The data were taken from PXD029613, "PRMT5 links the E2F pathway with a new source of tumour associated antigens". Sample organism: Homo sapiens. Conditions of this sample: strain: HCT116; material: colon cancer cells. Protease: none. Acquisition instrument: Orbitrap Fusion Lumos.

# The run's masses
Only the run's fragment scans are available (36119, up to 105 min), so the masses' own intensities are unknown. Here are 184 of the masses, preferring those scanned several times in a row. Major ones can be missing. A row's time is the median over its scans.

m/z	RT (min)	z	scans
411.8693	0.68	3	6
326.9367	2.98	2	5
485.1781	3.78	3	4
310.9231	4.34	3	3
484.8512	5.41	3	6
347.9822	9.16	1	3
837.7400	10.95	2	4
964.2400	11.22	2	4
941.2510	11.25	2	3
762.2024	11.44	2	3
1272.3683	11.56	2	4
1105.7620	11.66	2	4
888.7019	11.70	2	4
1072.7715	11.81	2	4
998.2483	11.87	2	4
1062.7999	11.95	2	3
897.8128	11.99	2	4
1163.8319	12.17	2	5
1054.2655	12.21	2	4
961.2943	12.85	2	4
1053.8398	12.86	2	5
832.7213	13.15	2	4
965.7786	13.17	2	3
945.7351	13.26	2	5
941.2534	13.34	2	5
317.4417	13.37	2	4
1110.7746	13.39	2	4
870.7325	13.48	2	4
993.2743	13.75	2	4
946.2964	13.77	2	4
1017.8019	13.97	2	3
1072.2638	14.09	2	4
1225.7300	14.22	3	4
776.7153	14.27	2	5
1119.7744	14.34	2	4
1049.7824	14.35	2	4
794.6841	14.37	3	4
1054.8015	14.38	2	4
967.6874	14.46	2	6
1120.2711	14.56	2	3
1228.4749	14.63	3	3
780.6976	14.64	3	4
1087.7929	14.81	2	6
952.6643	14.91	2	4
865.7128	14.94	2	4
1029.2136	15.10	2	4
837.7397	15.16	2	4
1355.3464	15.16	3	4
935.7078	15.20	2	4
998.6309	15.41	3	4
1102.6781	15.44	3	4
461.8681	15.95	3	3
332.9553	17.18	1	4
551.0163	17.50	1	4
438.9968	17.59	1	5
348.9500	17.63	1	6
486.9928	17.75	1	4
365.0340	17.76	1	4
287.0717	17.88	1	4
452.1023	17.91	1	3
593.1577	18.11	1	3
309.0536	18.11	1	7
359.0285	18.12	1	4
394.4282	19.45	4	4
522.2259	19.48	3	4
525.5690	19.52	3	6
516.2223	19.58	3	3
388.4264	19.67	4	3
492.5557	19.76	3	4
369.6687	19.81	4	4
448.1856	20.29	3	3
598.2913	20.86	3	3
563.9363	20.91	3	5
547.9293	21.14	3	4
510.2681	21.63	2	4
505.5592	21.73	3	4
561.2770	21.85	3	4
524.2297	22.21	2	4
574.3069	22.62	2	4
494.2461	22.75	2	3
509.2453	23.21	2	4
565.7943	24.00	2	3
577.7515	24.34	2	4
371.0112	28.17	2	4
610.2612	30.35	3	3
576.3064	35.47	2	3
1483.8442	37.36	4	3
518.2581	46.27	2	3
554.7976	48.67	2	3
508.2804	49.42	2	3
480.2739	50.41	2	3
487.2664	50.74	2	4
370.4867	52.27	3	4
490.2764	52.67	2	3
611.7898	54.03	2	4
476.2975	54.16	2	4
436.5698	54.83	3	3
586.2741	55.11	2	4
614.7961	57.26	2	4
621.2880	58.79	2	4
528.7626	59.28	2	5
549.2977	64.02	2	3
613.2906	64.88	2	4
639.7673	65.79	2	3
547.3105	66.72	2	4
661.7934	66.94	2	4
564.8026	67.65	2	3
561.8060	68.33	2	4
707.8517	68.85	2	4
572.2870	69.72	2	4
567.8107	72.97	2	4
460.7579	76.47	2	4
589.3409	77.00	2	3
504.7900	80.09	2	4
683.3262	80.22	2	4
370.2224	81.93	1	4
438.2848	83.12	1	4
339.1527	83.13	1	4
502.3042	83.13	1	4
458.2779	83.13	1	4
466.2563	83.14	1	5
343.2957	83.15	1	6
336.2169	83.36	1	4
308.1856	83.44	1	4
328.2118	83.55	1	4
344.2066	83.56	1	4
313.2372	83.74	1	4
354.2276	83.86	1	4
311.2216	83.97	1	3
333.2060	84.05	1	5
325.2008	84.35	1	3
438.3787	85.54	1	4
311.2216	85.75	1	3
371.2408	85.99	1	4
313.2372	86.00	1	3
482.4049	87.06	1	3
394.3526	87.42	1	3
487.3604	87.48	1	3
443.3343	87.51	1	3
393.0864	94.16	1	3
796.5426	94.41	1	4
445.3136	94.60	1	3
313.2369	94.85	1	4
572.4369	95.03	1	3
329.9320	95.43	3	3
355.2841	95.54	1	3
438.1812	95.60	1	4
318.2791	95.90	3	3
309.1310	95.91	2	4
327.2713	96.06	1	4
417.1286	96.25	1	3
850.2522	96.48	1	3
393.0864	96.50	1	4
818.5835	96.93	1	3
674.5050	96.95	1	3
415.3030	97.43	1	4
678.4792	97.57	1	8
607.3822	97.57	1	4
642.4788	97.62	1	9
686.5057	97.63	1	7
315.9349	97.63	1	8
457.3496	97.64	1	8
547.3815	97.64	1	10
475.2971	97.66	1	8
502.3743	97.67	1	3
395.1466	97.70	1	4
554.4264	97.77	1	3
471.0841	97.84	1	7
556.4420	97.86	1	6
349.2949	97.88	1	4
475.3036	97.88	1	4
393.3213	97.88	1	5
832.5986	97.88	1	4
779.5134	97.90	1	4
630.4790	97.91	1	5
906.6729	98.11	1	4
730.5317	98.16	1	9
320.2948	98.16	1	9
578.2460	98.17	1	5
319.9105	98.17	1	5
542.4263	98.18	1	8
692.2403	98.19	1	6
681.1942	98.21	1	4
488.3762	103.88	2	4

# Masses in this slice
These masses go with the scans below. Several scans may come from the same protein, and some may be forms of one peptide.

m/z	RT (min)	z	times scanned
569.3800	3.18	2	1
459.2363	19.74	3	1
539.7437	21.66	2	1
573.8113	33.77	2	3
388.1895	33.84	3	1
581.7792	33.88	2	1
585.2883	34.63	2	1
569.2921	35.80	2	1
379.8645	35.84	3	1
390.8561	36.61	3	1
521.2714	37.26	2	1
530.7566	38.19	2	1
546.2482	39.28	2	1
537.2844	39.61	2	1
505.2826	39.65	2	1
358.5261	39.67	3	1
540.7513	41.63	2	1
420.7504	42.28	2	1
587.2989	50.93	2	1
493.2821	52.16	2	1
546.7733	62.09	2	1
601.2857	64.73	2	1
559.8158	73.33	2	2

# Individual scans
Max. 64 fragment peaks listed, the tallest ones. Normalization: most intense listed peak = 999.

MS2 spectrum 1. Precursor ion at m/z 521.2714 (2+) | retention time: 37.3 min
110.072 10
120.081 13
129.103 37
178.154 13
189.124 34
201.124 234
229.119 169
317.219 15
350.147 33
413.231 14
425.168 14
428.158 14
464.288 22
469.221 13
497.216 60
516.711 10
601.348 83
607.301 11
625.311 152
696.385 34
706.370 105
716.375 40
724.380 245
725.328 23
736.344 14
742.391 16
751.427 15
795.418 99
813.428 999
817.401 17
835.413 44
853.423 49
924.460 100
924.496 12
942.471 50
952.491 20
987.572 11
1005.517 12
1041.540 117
Proposed peptide: VEPDHFKVA
Probability: 99%
Not ruled out: n/a
Peak annotations:
y2: 189.124
y3: 317.219
y4: 464.288
y5: 601.348
y6: 716.375
y7: 813.428
y8: 942.471
b2: 229.119
b6: 725.328
b7: 853.423
b8: 952.491
y7-H2O: 795.418
y8-H2O: 924.460
b7-H2O: 835.413
a2: 201.124
a8: 924.496
parent: 1041.540
internal PDH: 350.147
internal HFK: 413.231
internal PDHF: 497.216
internal PDHFK: 625.311
internal PDHFKV: 724.380
immonium H: 110.072
immonium F: 120.081

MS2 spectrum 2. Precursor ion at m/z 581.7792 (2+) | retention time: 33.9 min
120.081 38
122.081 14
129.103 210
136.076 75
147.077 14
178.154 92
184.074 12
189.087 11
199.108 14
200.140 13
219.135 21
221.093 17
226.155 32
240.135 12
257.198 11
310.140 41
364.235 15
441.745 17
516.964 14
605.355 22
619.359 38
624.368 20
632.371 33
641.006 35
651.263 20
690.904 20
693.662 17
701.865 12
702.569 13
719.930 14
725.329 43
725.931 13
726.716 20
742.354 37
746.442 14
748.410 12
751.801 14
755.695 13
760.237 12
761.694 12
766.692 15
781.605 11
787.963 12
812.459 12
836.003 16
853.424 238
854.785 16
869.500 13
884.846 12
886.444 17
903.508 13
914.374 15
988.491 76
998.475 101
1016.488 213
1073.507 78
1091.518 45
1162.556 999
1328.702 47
Proposed peptide: FEREYKYGA
Probability: 99%
Not ruled out: n/a
Peak annotations:
y2: 147.077
y3: 310.140
y7: 886.444
b5: 725.329
b6: 853.424
b7: 1016.488
b8: 1073.507
b7-H2O: 998.475
a7: 988.491
parent: 1162.556
immonium F: 120.081
immonium Y: 136.076

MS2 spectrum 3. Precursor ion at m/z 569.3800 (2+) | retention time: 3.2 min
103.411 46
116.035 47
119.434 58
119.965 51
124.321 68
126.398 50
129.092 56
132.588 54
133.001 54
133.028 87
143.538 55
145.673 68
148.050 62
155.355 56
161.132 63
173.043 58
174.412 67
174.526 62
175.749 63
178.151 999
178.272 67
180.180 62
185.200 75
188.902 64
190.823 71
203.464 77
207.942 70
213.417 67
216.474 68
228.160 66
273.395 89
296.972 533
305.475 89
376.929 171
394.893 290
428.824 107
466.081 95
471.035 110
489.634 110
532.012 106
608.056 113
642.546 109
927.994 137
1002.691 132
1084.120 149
Proposed peptide: no confident match

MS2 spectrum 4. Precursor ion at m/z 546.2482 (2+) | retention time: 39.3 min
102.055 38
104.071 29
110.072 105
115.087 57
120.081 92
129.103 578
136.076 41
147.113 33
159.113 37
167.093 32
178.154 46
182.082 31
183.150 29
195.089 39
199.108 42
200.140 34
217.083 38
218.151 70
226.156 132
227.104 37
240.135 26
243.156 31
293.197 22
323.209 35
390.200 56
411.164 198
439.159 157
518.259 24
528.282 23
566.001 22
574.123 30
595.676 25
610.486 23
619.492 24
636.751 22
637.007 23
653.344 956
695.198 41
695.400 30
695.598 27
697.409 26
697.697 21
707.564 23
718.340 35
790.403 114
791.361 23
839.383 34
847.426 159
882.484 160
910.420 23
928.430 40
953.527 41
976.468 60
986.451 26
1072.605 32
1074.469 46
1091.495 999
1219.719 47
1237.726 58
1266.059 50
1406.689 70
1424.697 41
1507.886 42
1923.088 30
Proposed peptide: DEGHPFRAY
Probability: 99%
Not ruled out: n/a
Peak annotations:
y1: 182.082
y5: 653.344
y6: 790.403
y7: 847.426
y8: 976.468
b4: 439.159
b7: 839.383
b8: 910.420
a2: 217.083
a4: 411.164
parent: 1091.495
immonium E: 102.055
immonium H: 110.072
immonium F: 120.081
immonium Y: 136.076

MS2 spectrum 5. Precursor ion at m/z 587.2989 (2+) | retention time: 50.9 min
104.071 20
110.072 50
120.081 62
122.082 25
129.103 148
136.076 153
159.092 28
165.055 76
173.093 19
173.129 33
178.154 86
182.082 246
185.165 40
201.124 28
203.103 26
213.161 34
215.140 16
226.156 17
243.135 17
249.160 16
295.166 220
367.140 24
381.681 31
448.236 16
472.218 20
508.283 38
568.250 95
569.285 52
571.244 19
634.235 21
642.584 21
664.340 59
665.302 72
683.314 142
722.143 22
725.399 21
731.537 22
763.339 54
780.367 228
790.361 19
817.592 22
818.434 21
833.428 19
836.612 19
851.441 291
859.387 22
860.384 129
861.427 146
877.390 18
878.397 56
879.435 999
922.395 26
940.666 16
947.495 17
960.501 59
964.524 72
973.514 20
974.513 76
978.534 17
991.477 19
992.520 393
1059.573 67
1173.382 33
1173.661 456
Proposed peptide: EADRNPPVLY
Probability: 98%
Not ruled out: n/a
Peak annotations:
y1: 182.082
y2: 295.166
y8: 973.514
b4: 472.218
b6: 683.314
b7: 780.367
b8: 879.435
b9: 992.520
b5-H2O: 568.250
b6-H2O: 665.302
b7-NH3: 763.339
b7-H2O(2+): 381.681
b8-H2O: 861.427
b9-H2O: 974.513
a2: 173.093
a8: 851.441
a9: 964.524
internal VL-CO: 185.165
internal VL: 213.161
immonium Y: 136.076

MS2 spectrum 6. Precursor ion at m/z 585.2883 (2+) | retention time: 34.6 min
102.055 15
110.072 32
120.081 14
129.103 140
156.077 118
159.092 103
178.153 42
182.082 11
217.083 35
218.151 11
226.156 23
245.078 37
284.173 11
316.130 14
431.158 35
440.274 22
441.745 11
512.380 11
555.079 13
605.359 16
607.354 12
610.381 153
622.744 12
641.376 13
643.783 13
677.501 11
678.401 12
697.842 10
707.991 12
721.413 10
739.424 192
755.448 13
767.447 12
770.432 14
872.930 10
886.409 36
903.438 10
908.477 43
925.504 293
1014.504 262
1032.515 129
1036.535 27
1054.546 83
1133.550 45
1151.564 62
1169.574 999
Proposed peptide: DEWEGLRKH
Probability: 99%
Not ruled out: n/a
Peak annotations:
y1: 156.077
y2: 284.173
y3: 440.274
y5: 610.381
y6: 739.424
y7: 925.504
y8: 1054.546
b2: 245.078
b3: 431.158
b7: 886.409
b8: 1014.504
y6-H2O: 721.413
y7-NH3: 908.477
y8-H2O: 1036.535
a2: 217.083
parent: 1169.574
internal EW: 316.130
immonium E: 102.055
immonium H: 110.072
immonium W: 159.092

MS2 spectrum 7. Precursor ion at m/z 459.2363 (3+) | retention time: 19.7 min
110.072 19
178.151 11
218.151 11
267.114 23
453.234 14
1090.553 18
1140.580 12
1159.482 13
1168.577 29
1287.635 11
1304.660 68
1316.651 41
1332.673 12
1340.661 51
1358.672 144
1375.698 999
Proposed peptide: RESREHRPHTA
Probability: 60%
Not ruled out: something else 40%
Peak annotations:
y9: 1090.553
b9-NH3: 1168.577
parent-H2O(3+): 453.234
parent: 1375.698
immonium H: 110.072

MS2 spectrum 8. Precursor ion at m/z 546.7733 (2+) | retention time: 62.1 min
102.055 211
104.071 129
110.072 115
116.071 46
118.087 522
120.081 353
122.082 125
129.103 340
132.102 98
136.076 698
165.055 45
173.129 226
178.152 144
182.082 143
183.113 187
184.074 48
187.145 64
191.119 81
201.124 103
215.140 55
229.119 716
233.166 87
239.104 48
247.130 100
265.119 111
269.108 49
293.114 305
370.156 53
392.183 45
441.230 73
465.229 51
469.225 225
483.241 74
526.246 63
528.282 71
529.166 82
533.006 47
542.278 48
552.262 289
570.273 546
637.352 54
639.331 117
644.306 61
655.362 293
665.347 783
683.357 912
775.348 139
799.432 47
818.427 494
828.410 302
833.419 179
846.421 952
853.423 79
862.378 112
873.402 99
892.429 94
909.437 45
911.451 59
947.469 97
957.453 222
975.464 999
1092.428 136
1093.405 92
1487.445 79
Proposed peptide: SLMHTIYEV
Probability: 99%
Not ruled out: n/a
Peak annotations:
y1: 118.087
y2: 247.130
y7: 892.429
b2: 201.124
b4: 469.225
b5: 570.273
b6: 683.357
b7: 846.421
b8: 975.464
y2-H2O: 229.119
y3-H2O: 392.183
b2-H2O: 183.113
b5-H2O: 552.262
b6-H2O: 665.347
b7-H2O: 828.410
b8-H2O: 957.453
a2: 173.129
a4: 441.230
a5: 542.278
a6: 655.362
a7: 818.427
a8: 947.469
internal TI-CO: 187.145
internal TI: 215.140
internal YE-CO: 265.119
internal MH: 269.108
internal YE: 293.114
internal MHT: 370.156
internal LMHT: 483.241
immonium E: 102.055
immonium H: 110.072
immonium Y: 136.076

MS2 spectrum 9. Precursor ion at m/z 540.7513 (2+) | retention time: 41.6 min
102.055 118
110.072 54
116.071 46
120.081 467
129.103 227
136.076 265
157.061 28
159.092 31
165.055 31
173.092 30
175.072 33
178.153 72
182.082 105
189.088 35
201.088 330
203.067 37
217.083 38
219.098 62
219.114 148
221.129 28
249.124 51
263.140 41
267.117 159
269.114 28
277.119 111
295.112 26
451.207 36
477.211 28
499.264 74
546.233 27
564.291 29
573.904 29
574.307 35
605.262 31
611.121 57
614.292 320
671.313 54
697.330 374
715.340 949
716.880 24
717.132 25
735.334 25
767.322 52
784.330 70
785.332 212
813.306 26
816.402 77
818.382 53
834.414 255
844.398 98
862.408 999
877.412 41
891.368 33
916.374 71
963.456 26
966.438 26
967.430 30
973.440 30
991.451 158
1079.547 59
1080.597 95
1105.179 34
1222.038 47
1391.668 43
Proposed peptide: RENVDTFEA
Probability: 99%
Not ruled out: n/a
Peak annotations:
y2: 219.098
b4: 499.264
b5: 614.292
b6: 715.340
b7: 862.408
b8: 991.451
y2-H2O: 201.088
b6-H2O: 697.330
b7-H2O: 844.398
b8-H2O: 973.440
a7: 834.414
a8: 963.456
internal DT-CO: 189.088
internal DT: 217.083
internal TF-CO: 221.129
internal TF: 249.124
internal FE: 277.119
immonium E: 102.055
immonium F: 120.081

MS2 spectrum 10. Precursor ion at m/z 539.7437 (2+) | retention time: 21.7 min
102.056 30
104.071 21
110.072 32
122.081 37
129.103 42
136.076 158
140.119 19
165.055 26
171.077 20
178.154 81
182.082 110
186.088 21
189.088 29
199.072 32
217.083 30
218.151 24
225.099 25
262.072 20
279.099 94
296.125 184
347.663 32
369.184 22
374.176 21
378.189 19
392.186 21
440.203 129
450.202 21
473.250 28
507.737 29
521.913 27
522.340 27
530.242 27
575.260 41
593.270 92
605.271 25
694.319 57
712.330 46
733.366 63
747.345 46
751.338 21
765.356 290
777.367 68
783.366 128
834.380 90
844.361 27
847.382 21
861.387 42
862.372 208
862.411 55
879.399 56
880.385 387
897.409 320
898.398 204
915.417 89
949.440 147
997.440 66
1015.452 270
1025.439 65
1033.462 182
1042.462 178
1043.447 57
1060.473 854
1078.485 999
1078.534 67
Proposed peptide: ESEKHTANY
Probability: 99%
Not ruled out: n/a
Peak annotations:
y1: 182.082
y2: 296.125
y5: 605.271
y6: 733.366
y7: 862.411
y8: 949.440
b2: 217.083
b6: 712.330
b7: 783.366
b7(2+): 392.186
b8: 897.409
y2-NH3: 279.099
y4-H2O: 450.202
b2-H2O: 199.072
b5-H2O: 593.270
b6-H2O: 694.319
b6-H2O(2+): 347.663
b7-H2O: 765.356
b8-H2O: 879.399
b8-NH3: 880.385
b8-H2O(2+): 440.203
a1: 102.056
a2: 189.088
parent: 1078.485
immonium H: 110.072
immonium Y: 136.076

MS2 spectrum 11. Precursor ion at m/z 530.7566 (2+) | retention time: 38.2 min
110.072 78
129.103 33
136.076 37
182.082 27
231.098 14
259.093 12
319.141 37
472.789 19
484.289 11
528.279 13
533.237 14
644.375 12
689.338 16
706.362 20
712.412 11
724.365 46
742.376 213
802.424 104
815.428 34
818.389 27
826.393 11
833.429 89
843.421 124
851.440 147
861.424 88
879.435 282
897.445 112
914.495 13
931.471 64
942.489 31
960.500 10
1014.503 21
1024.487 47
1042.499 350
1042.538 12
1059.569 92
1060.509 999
Proposed peptide: EELRVDHY
Probability: 99%
Not ruled out: n/a
Peak annotations:
y1: 182.082
y2: 319.141
y4: 533.237
y5: 689.338
y6: 802.424
y7: 931.471
b2: 259.093
b4: 528.279
b6: 742.376
b7: 879.435
b6-H2O: 724.365
b7-H2O: 861.424
a2: 231.098
a7: 851.440
parent: 1060.509
internal LRVD: 484.289
immonium H: 110.072
immonium Y: 136.076

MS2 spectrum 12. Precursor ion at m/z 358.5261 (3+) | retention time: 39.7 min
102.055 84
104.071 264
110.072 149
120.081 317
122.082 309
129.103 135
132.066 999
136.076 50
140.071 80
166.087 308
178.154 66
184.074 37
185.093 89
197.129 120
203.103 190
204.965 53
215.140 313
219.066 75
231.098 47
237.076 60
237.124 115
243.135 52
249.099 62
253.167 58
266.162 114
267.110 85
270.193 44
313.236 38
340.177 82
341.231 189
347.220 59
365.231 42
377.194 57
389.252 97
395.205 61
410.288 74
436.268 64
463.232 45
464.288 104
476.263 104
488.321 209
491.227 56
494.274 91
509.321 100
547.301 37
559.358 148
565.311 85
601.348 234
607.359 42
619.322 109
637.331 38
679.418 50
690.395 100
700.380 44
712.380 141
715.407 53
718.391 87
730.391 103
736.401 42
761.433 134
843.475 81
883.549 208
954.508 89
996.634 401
Proposed peptide: TEIEHKVAF
Probability: 99%
Not ruled out: n/a
Peak annotations:
y1: 166.087
y2: 237.124
y4: 464.288
y5: 601.348
y6: 730.391
y7: 843.475
b2: 231.098
y6-H2O: 712.380
y8-H2O: 954.508
a2: 203.103
internal HKV: 365.231
internal EHK-H2O: 377.194
internal EHK: 395.205
internal HKVA: 436.268
internal EHKV: 494.274
immonium E: 102.055
immonium H: 110.072
immonium F: 120.081

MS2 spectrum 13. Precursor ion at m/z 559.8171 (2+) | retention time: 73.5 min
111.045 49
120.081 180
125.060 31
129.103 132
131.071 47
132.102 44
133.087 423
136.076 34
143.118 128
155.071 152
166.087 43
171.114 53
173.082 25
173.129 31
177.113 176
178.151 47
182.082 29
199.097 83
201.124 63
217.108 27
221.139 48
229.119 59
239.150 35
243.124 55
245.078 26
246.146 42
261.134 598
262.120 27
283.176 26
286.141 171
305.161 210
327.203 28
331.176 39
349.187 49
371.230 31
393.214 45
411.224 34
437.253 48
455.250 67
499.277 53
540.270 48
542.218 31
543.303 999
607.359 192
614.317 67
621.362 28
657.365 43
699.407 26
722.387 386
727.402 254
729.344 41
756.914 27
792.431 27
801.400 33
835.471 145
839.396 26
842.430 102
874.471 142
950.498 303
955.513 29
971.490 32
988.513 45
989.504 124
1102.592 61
Proposed peptide: unknown

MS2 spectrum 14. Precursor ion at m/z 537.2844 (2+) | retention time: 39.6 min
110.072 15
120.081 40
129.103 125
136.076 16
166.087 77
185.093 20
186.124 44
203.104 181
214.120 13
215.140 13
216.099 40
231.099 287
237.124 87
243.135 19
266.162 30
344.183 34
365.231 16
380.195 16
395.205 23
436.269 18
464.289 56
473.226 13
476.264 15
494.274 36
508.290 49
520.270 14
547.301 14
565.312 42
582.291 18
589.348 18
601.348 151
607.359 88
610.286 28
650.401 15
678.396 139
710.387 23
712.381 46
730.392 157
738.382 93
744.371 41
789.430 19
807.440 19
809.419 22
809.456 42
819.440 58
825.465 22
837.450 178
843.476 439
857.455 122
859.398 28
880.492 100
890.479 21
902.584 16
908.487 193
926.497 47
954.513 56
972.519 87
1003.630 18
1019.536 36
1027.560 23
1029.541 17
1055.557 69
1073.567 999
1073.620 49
The same neutral mass as scan 12, in a different charge state and at about the same time. Shared peaks include scan 12's b2, y1, y2, y4, y5, y6 and y7.
Proposed peptide: TEIEHKVAF
Probability: 99%
Not ruled out: n/a
Peak annotations:
y1: 166.087
y2: 237.124
y4: 464.289
y5: 601.348
y6: 730.392
y7: 843.476
y8: 972.519
b2: 231.099
b3: 344.183
b4: 473.226
b5: 610.286
b6: 738.382
b7: 837.450
b8: 908.487
y6-H2O: 712.381
y7-H2O: 825.465
y8-H2O: 954.513
b7-H2O: 819.440
b8-H2O: 890.479
a2: 203.104
a5: 582.291
a6: 710.387
a7: 809.456
a8: 880.492
parent: 1073.567
internal EI-CO: 215.140
internal EI: 243.135
internal HK: 266.162
internal HKV: 365.231
internal IEH: 380.195
internal EHK: 395.205
internal HKVA: 436.269
internal EHKV: 494.274
internal IEHK: 508.290
immonium H: 110.072
immonium F: 120.081

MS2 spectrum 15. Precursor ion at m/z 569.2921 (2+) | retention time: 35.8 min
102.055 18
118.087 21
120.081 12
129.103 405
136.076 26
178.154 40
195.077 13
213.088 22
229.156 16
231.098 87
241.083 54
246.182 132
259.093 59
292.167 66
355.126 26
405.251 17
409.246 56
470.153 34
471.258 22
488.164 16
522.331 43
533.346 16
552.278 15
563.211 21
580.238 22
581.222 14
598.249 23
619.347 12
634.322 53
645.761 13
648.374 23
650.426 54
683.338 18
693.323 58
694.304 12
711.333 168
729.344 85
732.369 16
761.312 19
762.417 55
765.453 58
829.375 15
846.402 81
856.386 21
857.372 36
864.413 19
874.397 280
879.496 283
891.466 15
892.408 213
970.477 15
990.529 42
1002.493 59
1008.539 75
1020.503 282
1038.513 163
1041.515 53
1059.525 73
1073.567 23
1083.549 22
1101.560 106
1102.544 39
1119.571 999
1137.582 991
Proposed peptide: EENDKLYKV
Probability: 99%
Not ruled out: n/a
Peak annotations:
y1: 118.087
y2: 246.182
y3: 409.246
y4: 522.331
y5: 650.426
y6: 765.453
y7: 879.496
y8: 1008.539
b2: 259.093
b4: 488.164
b6: 729.344
b7: 892.408
b8: 1020.503
y2-NH3: 229.156
y8-H2O: 990.529
b2-H2O: 241.083
b3-H2O: 355.126
b4-H2O: 470.153
b5-H2O: 598.249
b6-H2O: 711.333
b7-H2O: 874.397
b8-H2O: 1002.493
a1: 102.055
a2: 231.098
a7: 864.413
parent: 1137.582
internal KLY: 405.251
internal NDKL: 471.258
internal KLYK: 533.346
immonium Y: 136.076

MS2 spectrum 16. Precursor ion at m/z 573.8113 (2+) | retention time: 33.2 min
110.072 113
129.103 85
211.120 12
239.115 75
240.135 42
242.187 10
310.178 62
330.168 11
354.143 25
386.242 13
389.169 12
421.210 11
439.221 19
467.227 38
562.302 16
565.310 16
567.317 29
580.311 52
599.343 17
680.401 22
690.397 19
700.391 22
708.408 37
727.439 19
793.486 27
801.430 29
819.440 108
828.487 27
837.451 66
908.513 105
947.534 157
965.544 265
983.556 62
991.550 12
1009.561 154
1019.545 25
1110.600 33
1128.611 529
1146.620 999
Proposed peptide: HTDILKEKY
Probability: 99%
Not ruled out: n/a
Peak annotations:
y2: 310.178
y3: 439.221
y4: 567.317
y5: 680.401
y6: 793.486
y7: 908.513
y8: 1009.561
b2: 239.115
b3: 354.143
b4: 467.227
b5: 580.311
b6: 708.408
b7: 837.451
b8: 965.544
y3-H2O: 421.210
y8-H2O: 991.550
b5-H2O: 562.302
b6-H2O: 690.397
b7-H2O: 819.440
b8-H2O: 947.534
a2: 211.120
parent: 1146.620
internal LK: 242.187
internal TDI: 330.168
internal KEK: 386.242
immonium H: 110.072

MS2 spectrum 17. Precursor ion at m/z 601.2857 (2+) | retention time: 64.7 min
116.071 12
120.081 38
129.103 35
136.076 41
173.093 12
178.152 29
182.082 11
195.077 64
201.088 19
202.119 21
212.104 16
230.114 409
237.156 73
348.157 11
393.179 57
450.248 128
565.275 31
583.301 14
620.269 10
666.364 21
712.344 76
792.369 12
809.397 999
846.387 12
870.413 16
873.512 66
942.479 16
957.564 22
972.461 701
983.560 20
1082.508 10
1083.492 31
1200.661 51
Proposed peptide: TQYPFDFRGA
Probability: 99%
Not ruled out: n/a
Peak annotations:
y4: 450.248
y5: 565.275
y6: 712.344
y7: 809.397
y8: 972.461
b2: 230.114
b3: 393.179
y7-NH3: 792.369
y9-H2O: 1082.508
y9-NH3: 1083.492
b2-H2O: 212.104
b5-NH3: 620.269
a2: 202.119
immonium F: 120.081
immonium Y: 136.076

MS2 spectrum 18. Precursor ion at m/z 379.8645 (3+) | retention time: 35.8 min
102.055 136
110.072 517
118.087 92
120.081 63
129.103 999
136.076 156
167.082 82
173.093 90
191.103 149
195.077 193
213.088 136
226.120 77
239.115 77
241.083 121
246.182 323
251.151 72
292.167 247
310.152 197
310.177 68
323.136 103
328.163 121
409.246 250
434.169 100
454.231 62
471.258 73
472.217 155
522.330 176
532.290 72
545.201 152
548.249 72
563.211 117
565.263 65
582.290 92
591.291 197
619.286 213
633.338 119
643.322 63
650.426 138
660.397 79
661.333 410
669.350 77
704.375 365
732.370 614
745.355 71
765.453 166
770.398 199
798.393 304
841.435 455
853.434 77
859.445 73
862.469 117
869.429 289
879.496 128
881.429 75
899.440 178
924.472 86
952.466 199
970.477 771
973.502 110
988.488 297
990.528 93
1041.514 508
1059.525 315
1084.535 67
The same neutral mass as scan 15, at another charge and at about the same time. Recurring here: that scan's y1, y2, y3, y4, y5, y6 and y7.
Proposed peptide: EENDKLYKV
Probability: 99%
Not ruled out: n/a
Peak annotations:
y1: 118.087
y2: 246.182
y3: 409.246
y4: 522.330
y5: 650.426
y6: 765.453
y7: 879.496
y7-NH3: 862.469
y8-H2O: 990.528
b2-H2O: 241.083
a1: 102.055
immonium Y: 136.076

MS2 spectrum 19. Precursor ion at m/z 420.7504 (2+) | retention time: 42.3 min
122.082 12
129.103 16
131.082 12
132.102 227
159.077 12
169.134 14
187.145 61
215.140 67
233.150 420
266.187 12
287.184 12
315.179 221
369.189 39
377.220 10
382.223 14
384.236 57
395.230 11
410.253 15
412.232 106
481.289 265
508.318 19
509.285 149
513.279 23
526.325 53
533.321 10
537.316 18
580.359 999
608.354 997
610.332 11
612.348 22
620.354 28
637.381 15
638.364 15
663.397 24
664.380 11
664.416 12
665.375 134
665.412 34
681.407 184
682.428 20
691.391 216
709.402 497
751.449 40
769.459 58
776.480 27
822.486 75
Proposed peptide: ASRPPVTL
Probability: 99%
Not ruled out: n/a
Peak annotations:
y1: 132.102
y2: 233.150
y5: 526.325
y6: 682.428
y7: 769.459
b2: 159.077
b3: 315.179
b4: 412.232
b5: 509.285
b6: 608.354
b7: 709.402
y2-H2O: 215.140
y5-H2O: 508.318
y6-H2O: 664.416
y7-H2O: 751.449
b7-H2O: 691.391
a2: 131.082
a3: 287.184
a4: 384.236
a5: 481.289
a6: 580.359
a7: 681.407
internal PPVT: 395.230

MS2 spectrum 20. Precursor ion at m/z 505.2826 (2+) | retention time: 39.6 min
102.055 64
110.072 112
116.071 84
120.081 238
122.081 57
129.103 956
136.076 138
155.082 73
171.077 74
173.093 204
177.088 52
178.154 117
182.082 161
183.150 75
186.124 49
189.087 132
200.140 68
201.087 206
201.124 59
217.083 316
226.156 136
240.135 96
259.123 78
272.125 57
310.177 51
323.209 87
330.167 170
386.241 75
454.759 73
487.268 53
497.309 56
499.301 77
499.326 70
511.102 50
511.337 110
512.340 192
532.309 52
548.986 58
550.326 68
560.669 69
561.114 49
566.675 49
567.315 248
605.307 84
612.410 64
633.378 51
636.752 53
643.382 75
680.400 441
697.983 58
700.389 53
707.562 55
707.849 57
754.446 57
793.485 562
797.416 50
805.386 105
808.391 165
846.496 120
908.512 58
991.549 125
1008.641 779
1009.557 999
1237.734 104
Compared with scan 16, the neutral mass is about 137.06 Da lighter. The peaks in common include that scan's y2, y4, y5, y6 and y7. Shifted by that mass: that scan's b3 to 217.083 (b2 here), b4 to 330.167 (b3 here), b7 to 700.389 (b6 here).
Proposed peptide: TDILKEKY
Probability: 99%
Not ruled out: n/a
Peak annotations:
y1: 182.082
y2: 310.177
y4: 567.315
y5: 680.400
y6: 793.485
y7: 908.512
y7(2+): 454.759
b2: 217.083
b3: 330.167
b6: 700.389
a2: 189.087
parent: 1009.557
internal KEK: 386.241
internal LKEK: 499.326
immonium E: 102.055
immonium Y: 136.076

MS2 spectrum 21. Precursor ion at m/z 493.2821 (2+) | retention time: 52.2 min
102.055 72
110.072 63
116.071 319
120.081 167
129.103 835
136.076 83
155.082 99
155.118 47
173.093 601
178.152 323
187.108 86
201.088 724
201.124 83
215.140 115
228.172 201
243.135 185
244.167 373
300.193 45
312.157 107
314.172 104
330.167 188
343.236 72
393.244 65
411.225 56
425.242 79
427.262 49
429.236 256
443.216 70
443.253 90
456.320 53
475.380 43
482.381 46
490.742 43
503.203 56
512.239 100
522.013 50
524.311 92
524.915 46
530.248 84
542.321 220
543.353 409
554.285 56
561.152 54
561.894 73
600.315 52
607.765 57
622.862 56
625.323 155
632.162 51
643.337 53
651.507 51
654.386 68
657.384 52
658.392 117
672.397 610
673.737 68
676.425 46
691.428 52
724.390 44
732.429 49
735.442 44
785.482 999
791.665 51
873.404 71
Proposed peptide: AEIESIVKP
Probability: 99%
Not ruled out: n/a
Peak annotations:
y1: 116.071
y2: 244.167
y3: 343.236
y4: 456.320
y5: 543.353
y6: 672.397
y7: 785.482
y7(2+): 393.244
b2: 201.088
b3: 314.172
b4: 443.216
b5: 530.248
b6: 643.337
y6-H2O: 654.386
b5-H2O: 512.239
b6-H2O: 625.323
b7-H2O: 724.390
a2: 173.093
internal SI: 201.124
internal EI-CO: 215.140
internal VK: 228.172
internal EI: 243.135
internal SIV: 300.193
internal IES-H2O: 312.157
internal IES: 330.167
internal ESIV: 429.236
internal IESI: 443.253
immonium E: 102.055

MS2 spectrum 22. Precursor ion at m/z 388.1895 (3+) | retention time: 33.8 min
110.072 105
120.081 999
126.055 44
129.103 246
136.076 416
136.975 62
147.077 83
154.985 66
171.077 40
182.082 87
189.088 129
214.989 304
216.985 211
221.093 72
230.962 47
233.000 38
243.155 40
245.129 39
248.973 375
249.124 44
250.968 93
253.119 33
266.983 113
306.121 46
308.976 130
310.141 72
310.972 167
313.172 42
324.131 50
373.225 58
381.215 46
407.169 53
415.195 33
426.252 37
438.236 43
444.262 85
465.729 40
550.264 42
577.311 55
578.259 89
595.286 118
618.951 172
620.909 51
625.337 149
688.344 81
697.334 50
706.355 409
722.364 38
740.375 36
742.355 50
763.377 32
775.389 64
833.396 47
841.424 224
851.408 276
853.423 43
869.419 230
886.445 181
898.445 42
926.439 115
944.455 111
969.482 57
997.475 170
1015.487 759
Same neutral mass as scan 2, in a different charge state and at about the same time. Recurring here: scan 2's b6, y2, y3 and y7.
Proposed peptide: FEREYKYGA
Probability: 98%
Not ruled out: n/a
Peak annotations:
y2: 147.077
y3: 310.141
y4: 438.236
y7: 886.445
y8: 1015.487
b6: 853.423
y7-NH3: 869.419
y8-H2O: 997.475
a2: 249.124
internal ERE: 415.195
internal REYK: 577.311
internal EREY: 578.259
immonium F: 120.081
immonium Y: 136.076

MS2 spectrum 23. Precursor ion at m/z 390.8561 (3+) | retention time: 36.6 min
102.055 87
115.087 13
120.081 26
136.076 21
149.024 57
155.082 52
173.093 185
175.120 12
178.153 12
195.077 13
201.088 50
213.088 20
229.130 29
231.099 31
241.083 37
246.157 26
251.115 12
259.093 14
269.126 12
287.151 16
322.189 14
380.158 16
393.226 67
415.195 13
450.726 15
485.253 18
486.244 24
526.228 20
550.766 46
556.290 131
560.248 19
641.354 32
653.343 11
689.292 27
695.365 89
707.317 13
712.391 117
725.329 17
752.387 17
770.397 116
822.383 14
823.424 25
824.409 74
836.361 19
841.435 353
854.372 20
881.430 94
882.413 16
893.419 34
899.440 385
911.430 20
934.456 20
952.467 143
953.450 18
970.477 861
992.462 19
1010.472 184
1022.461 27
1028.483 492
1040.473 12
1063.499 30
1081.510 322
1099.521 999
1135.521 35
Proposed peptide: AEEERYFRA
Probability: 99%
Not ruled out: n/a
Peak annotations:
y2: 246.157
y3: 393.226
y4: 556.290
y5: 712.391
y6: 841.435
y7: 970.477
y8: 1099.521
b2: 201.088
b8: 1081.510
y2-NH3: 229.130
y5-NH3: 695.365
y6-H2O: 823.424
y6-NH3: 824.409
y7-H2O: 952.467
y7-NH3: 953.450
b8-H2O: 1063.499
a2: 173.093
internal EE-CO: 231.099
internal EE-H2O: 241.083
internal EE: 259.093
internal EER: 415.195
immonium E: 102.055
immonium F: 120.081
immonium Y: 136.076

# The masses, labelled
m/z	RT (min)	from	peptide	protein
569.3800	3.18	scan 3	unknown	-
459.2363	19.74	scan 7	RESREHRPHTA (uncertain)	TRIM26, if the peptide is right
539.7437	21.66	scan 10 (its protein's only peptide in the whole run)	ESEKHTANY	SCAF11 (rests on one peptide)
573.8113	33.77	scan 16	HTDILKEKY	DTWD1
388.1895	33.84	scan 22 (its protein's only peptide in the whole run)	FEREYKYGA	OAT (rests on one peptide)
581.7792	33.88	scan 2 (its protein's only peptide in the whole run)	FEREYKYGA	OAT (rests on one peptide)
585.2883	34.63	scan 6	DEWEGLRKH	AQR
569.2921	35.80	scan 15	EENDKLYKV	SYNE2
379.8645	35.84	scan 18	EENDKLYKV	SYNE2
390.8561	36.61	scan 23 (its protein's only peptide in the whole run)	AEEERYFRA	ATP5IF1 (rests on one peptide)
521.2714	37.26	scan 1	VEPDHFKVA	LGALS3
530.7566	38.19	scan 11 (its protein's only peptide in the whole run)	EELRVDHY	DBF4 (rests on one peptide)
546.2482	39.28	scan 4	DEGHPFRAY	RTN4
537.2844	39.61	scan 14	TEIEHKVAF	SYNE2
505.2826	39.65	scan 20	TDILKEKY	DTWD1
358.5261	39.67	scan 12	TEIEHKVAF	SYNE2
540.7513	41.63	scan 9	RENVDTFEA	PRP4K
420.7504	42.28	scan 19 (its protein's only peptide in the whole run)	ASRPPVTL	PCBP1 (or a close relative) (rests on one peptide)
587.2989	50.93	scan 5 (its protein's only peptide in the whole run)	EADRNPPVLY	SMG8 (rests on one peptide)
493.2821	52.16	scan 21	AEIESIVKP	RTN4
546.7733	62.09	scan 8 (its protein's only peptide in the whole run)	SLMHTIYEV	NKD2 (rests on one peptide)
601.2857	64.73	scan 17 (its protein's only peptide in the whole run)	TQYPFDFRGA	ENTPD2 (rests on one peptide)
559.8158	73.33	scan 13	unknown	-

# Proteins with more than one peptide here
- Scans 4 and 21: 2 peptides of Reticulon-4 (RTN4, Q9NQC3). These scans cover residues 962-970 and 1068-1076 of its 1192 residues.
- Scans 12, 14, 15 and 18: 2 peptides of Nesprin-2 (SYNE2, Q8WXH0). These scans cover residues 3128-3136 and 4284-4292 of its 6885 residues.
- Scans 16 and 20: 2 peptides of tRNA-uridine aminocarboxypropyltransferase 1 (DTWD1, Q8N5C7). These scans cover residues 262-270 of its 304 residues.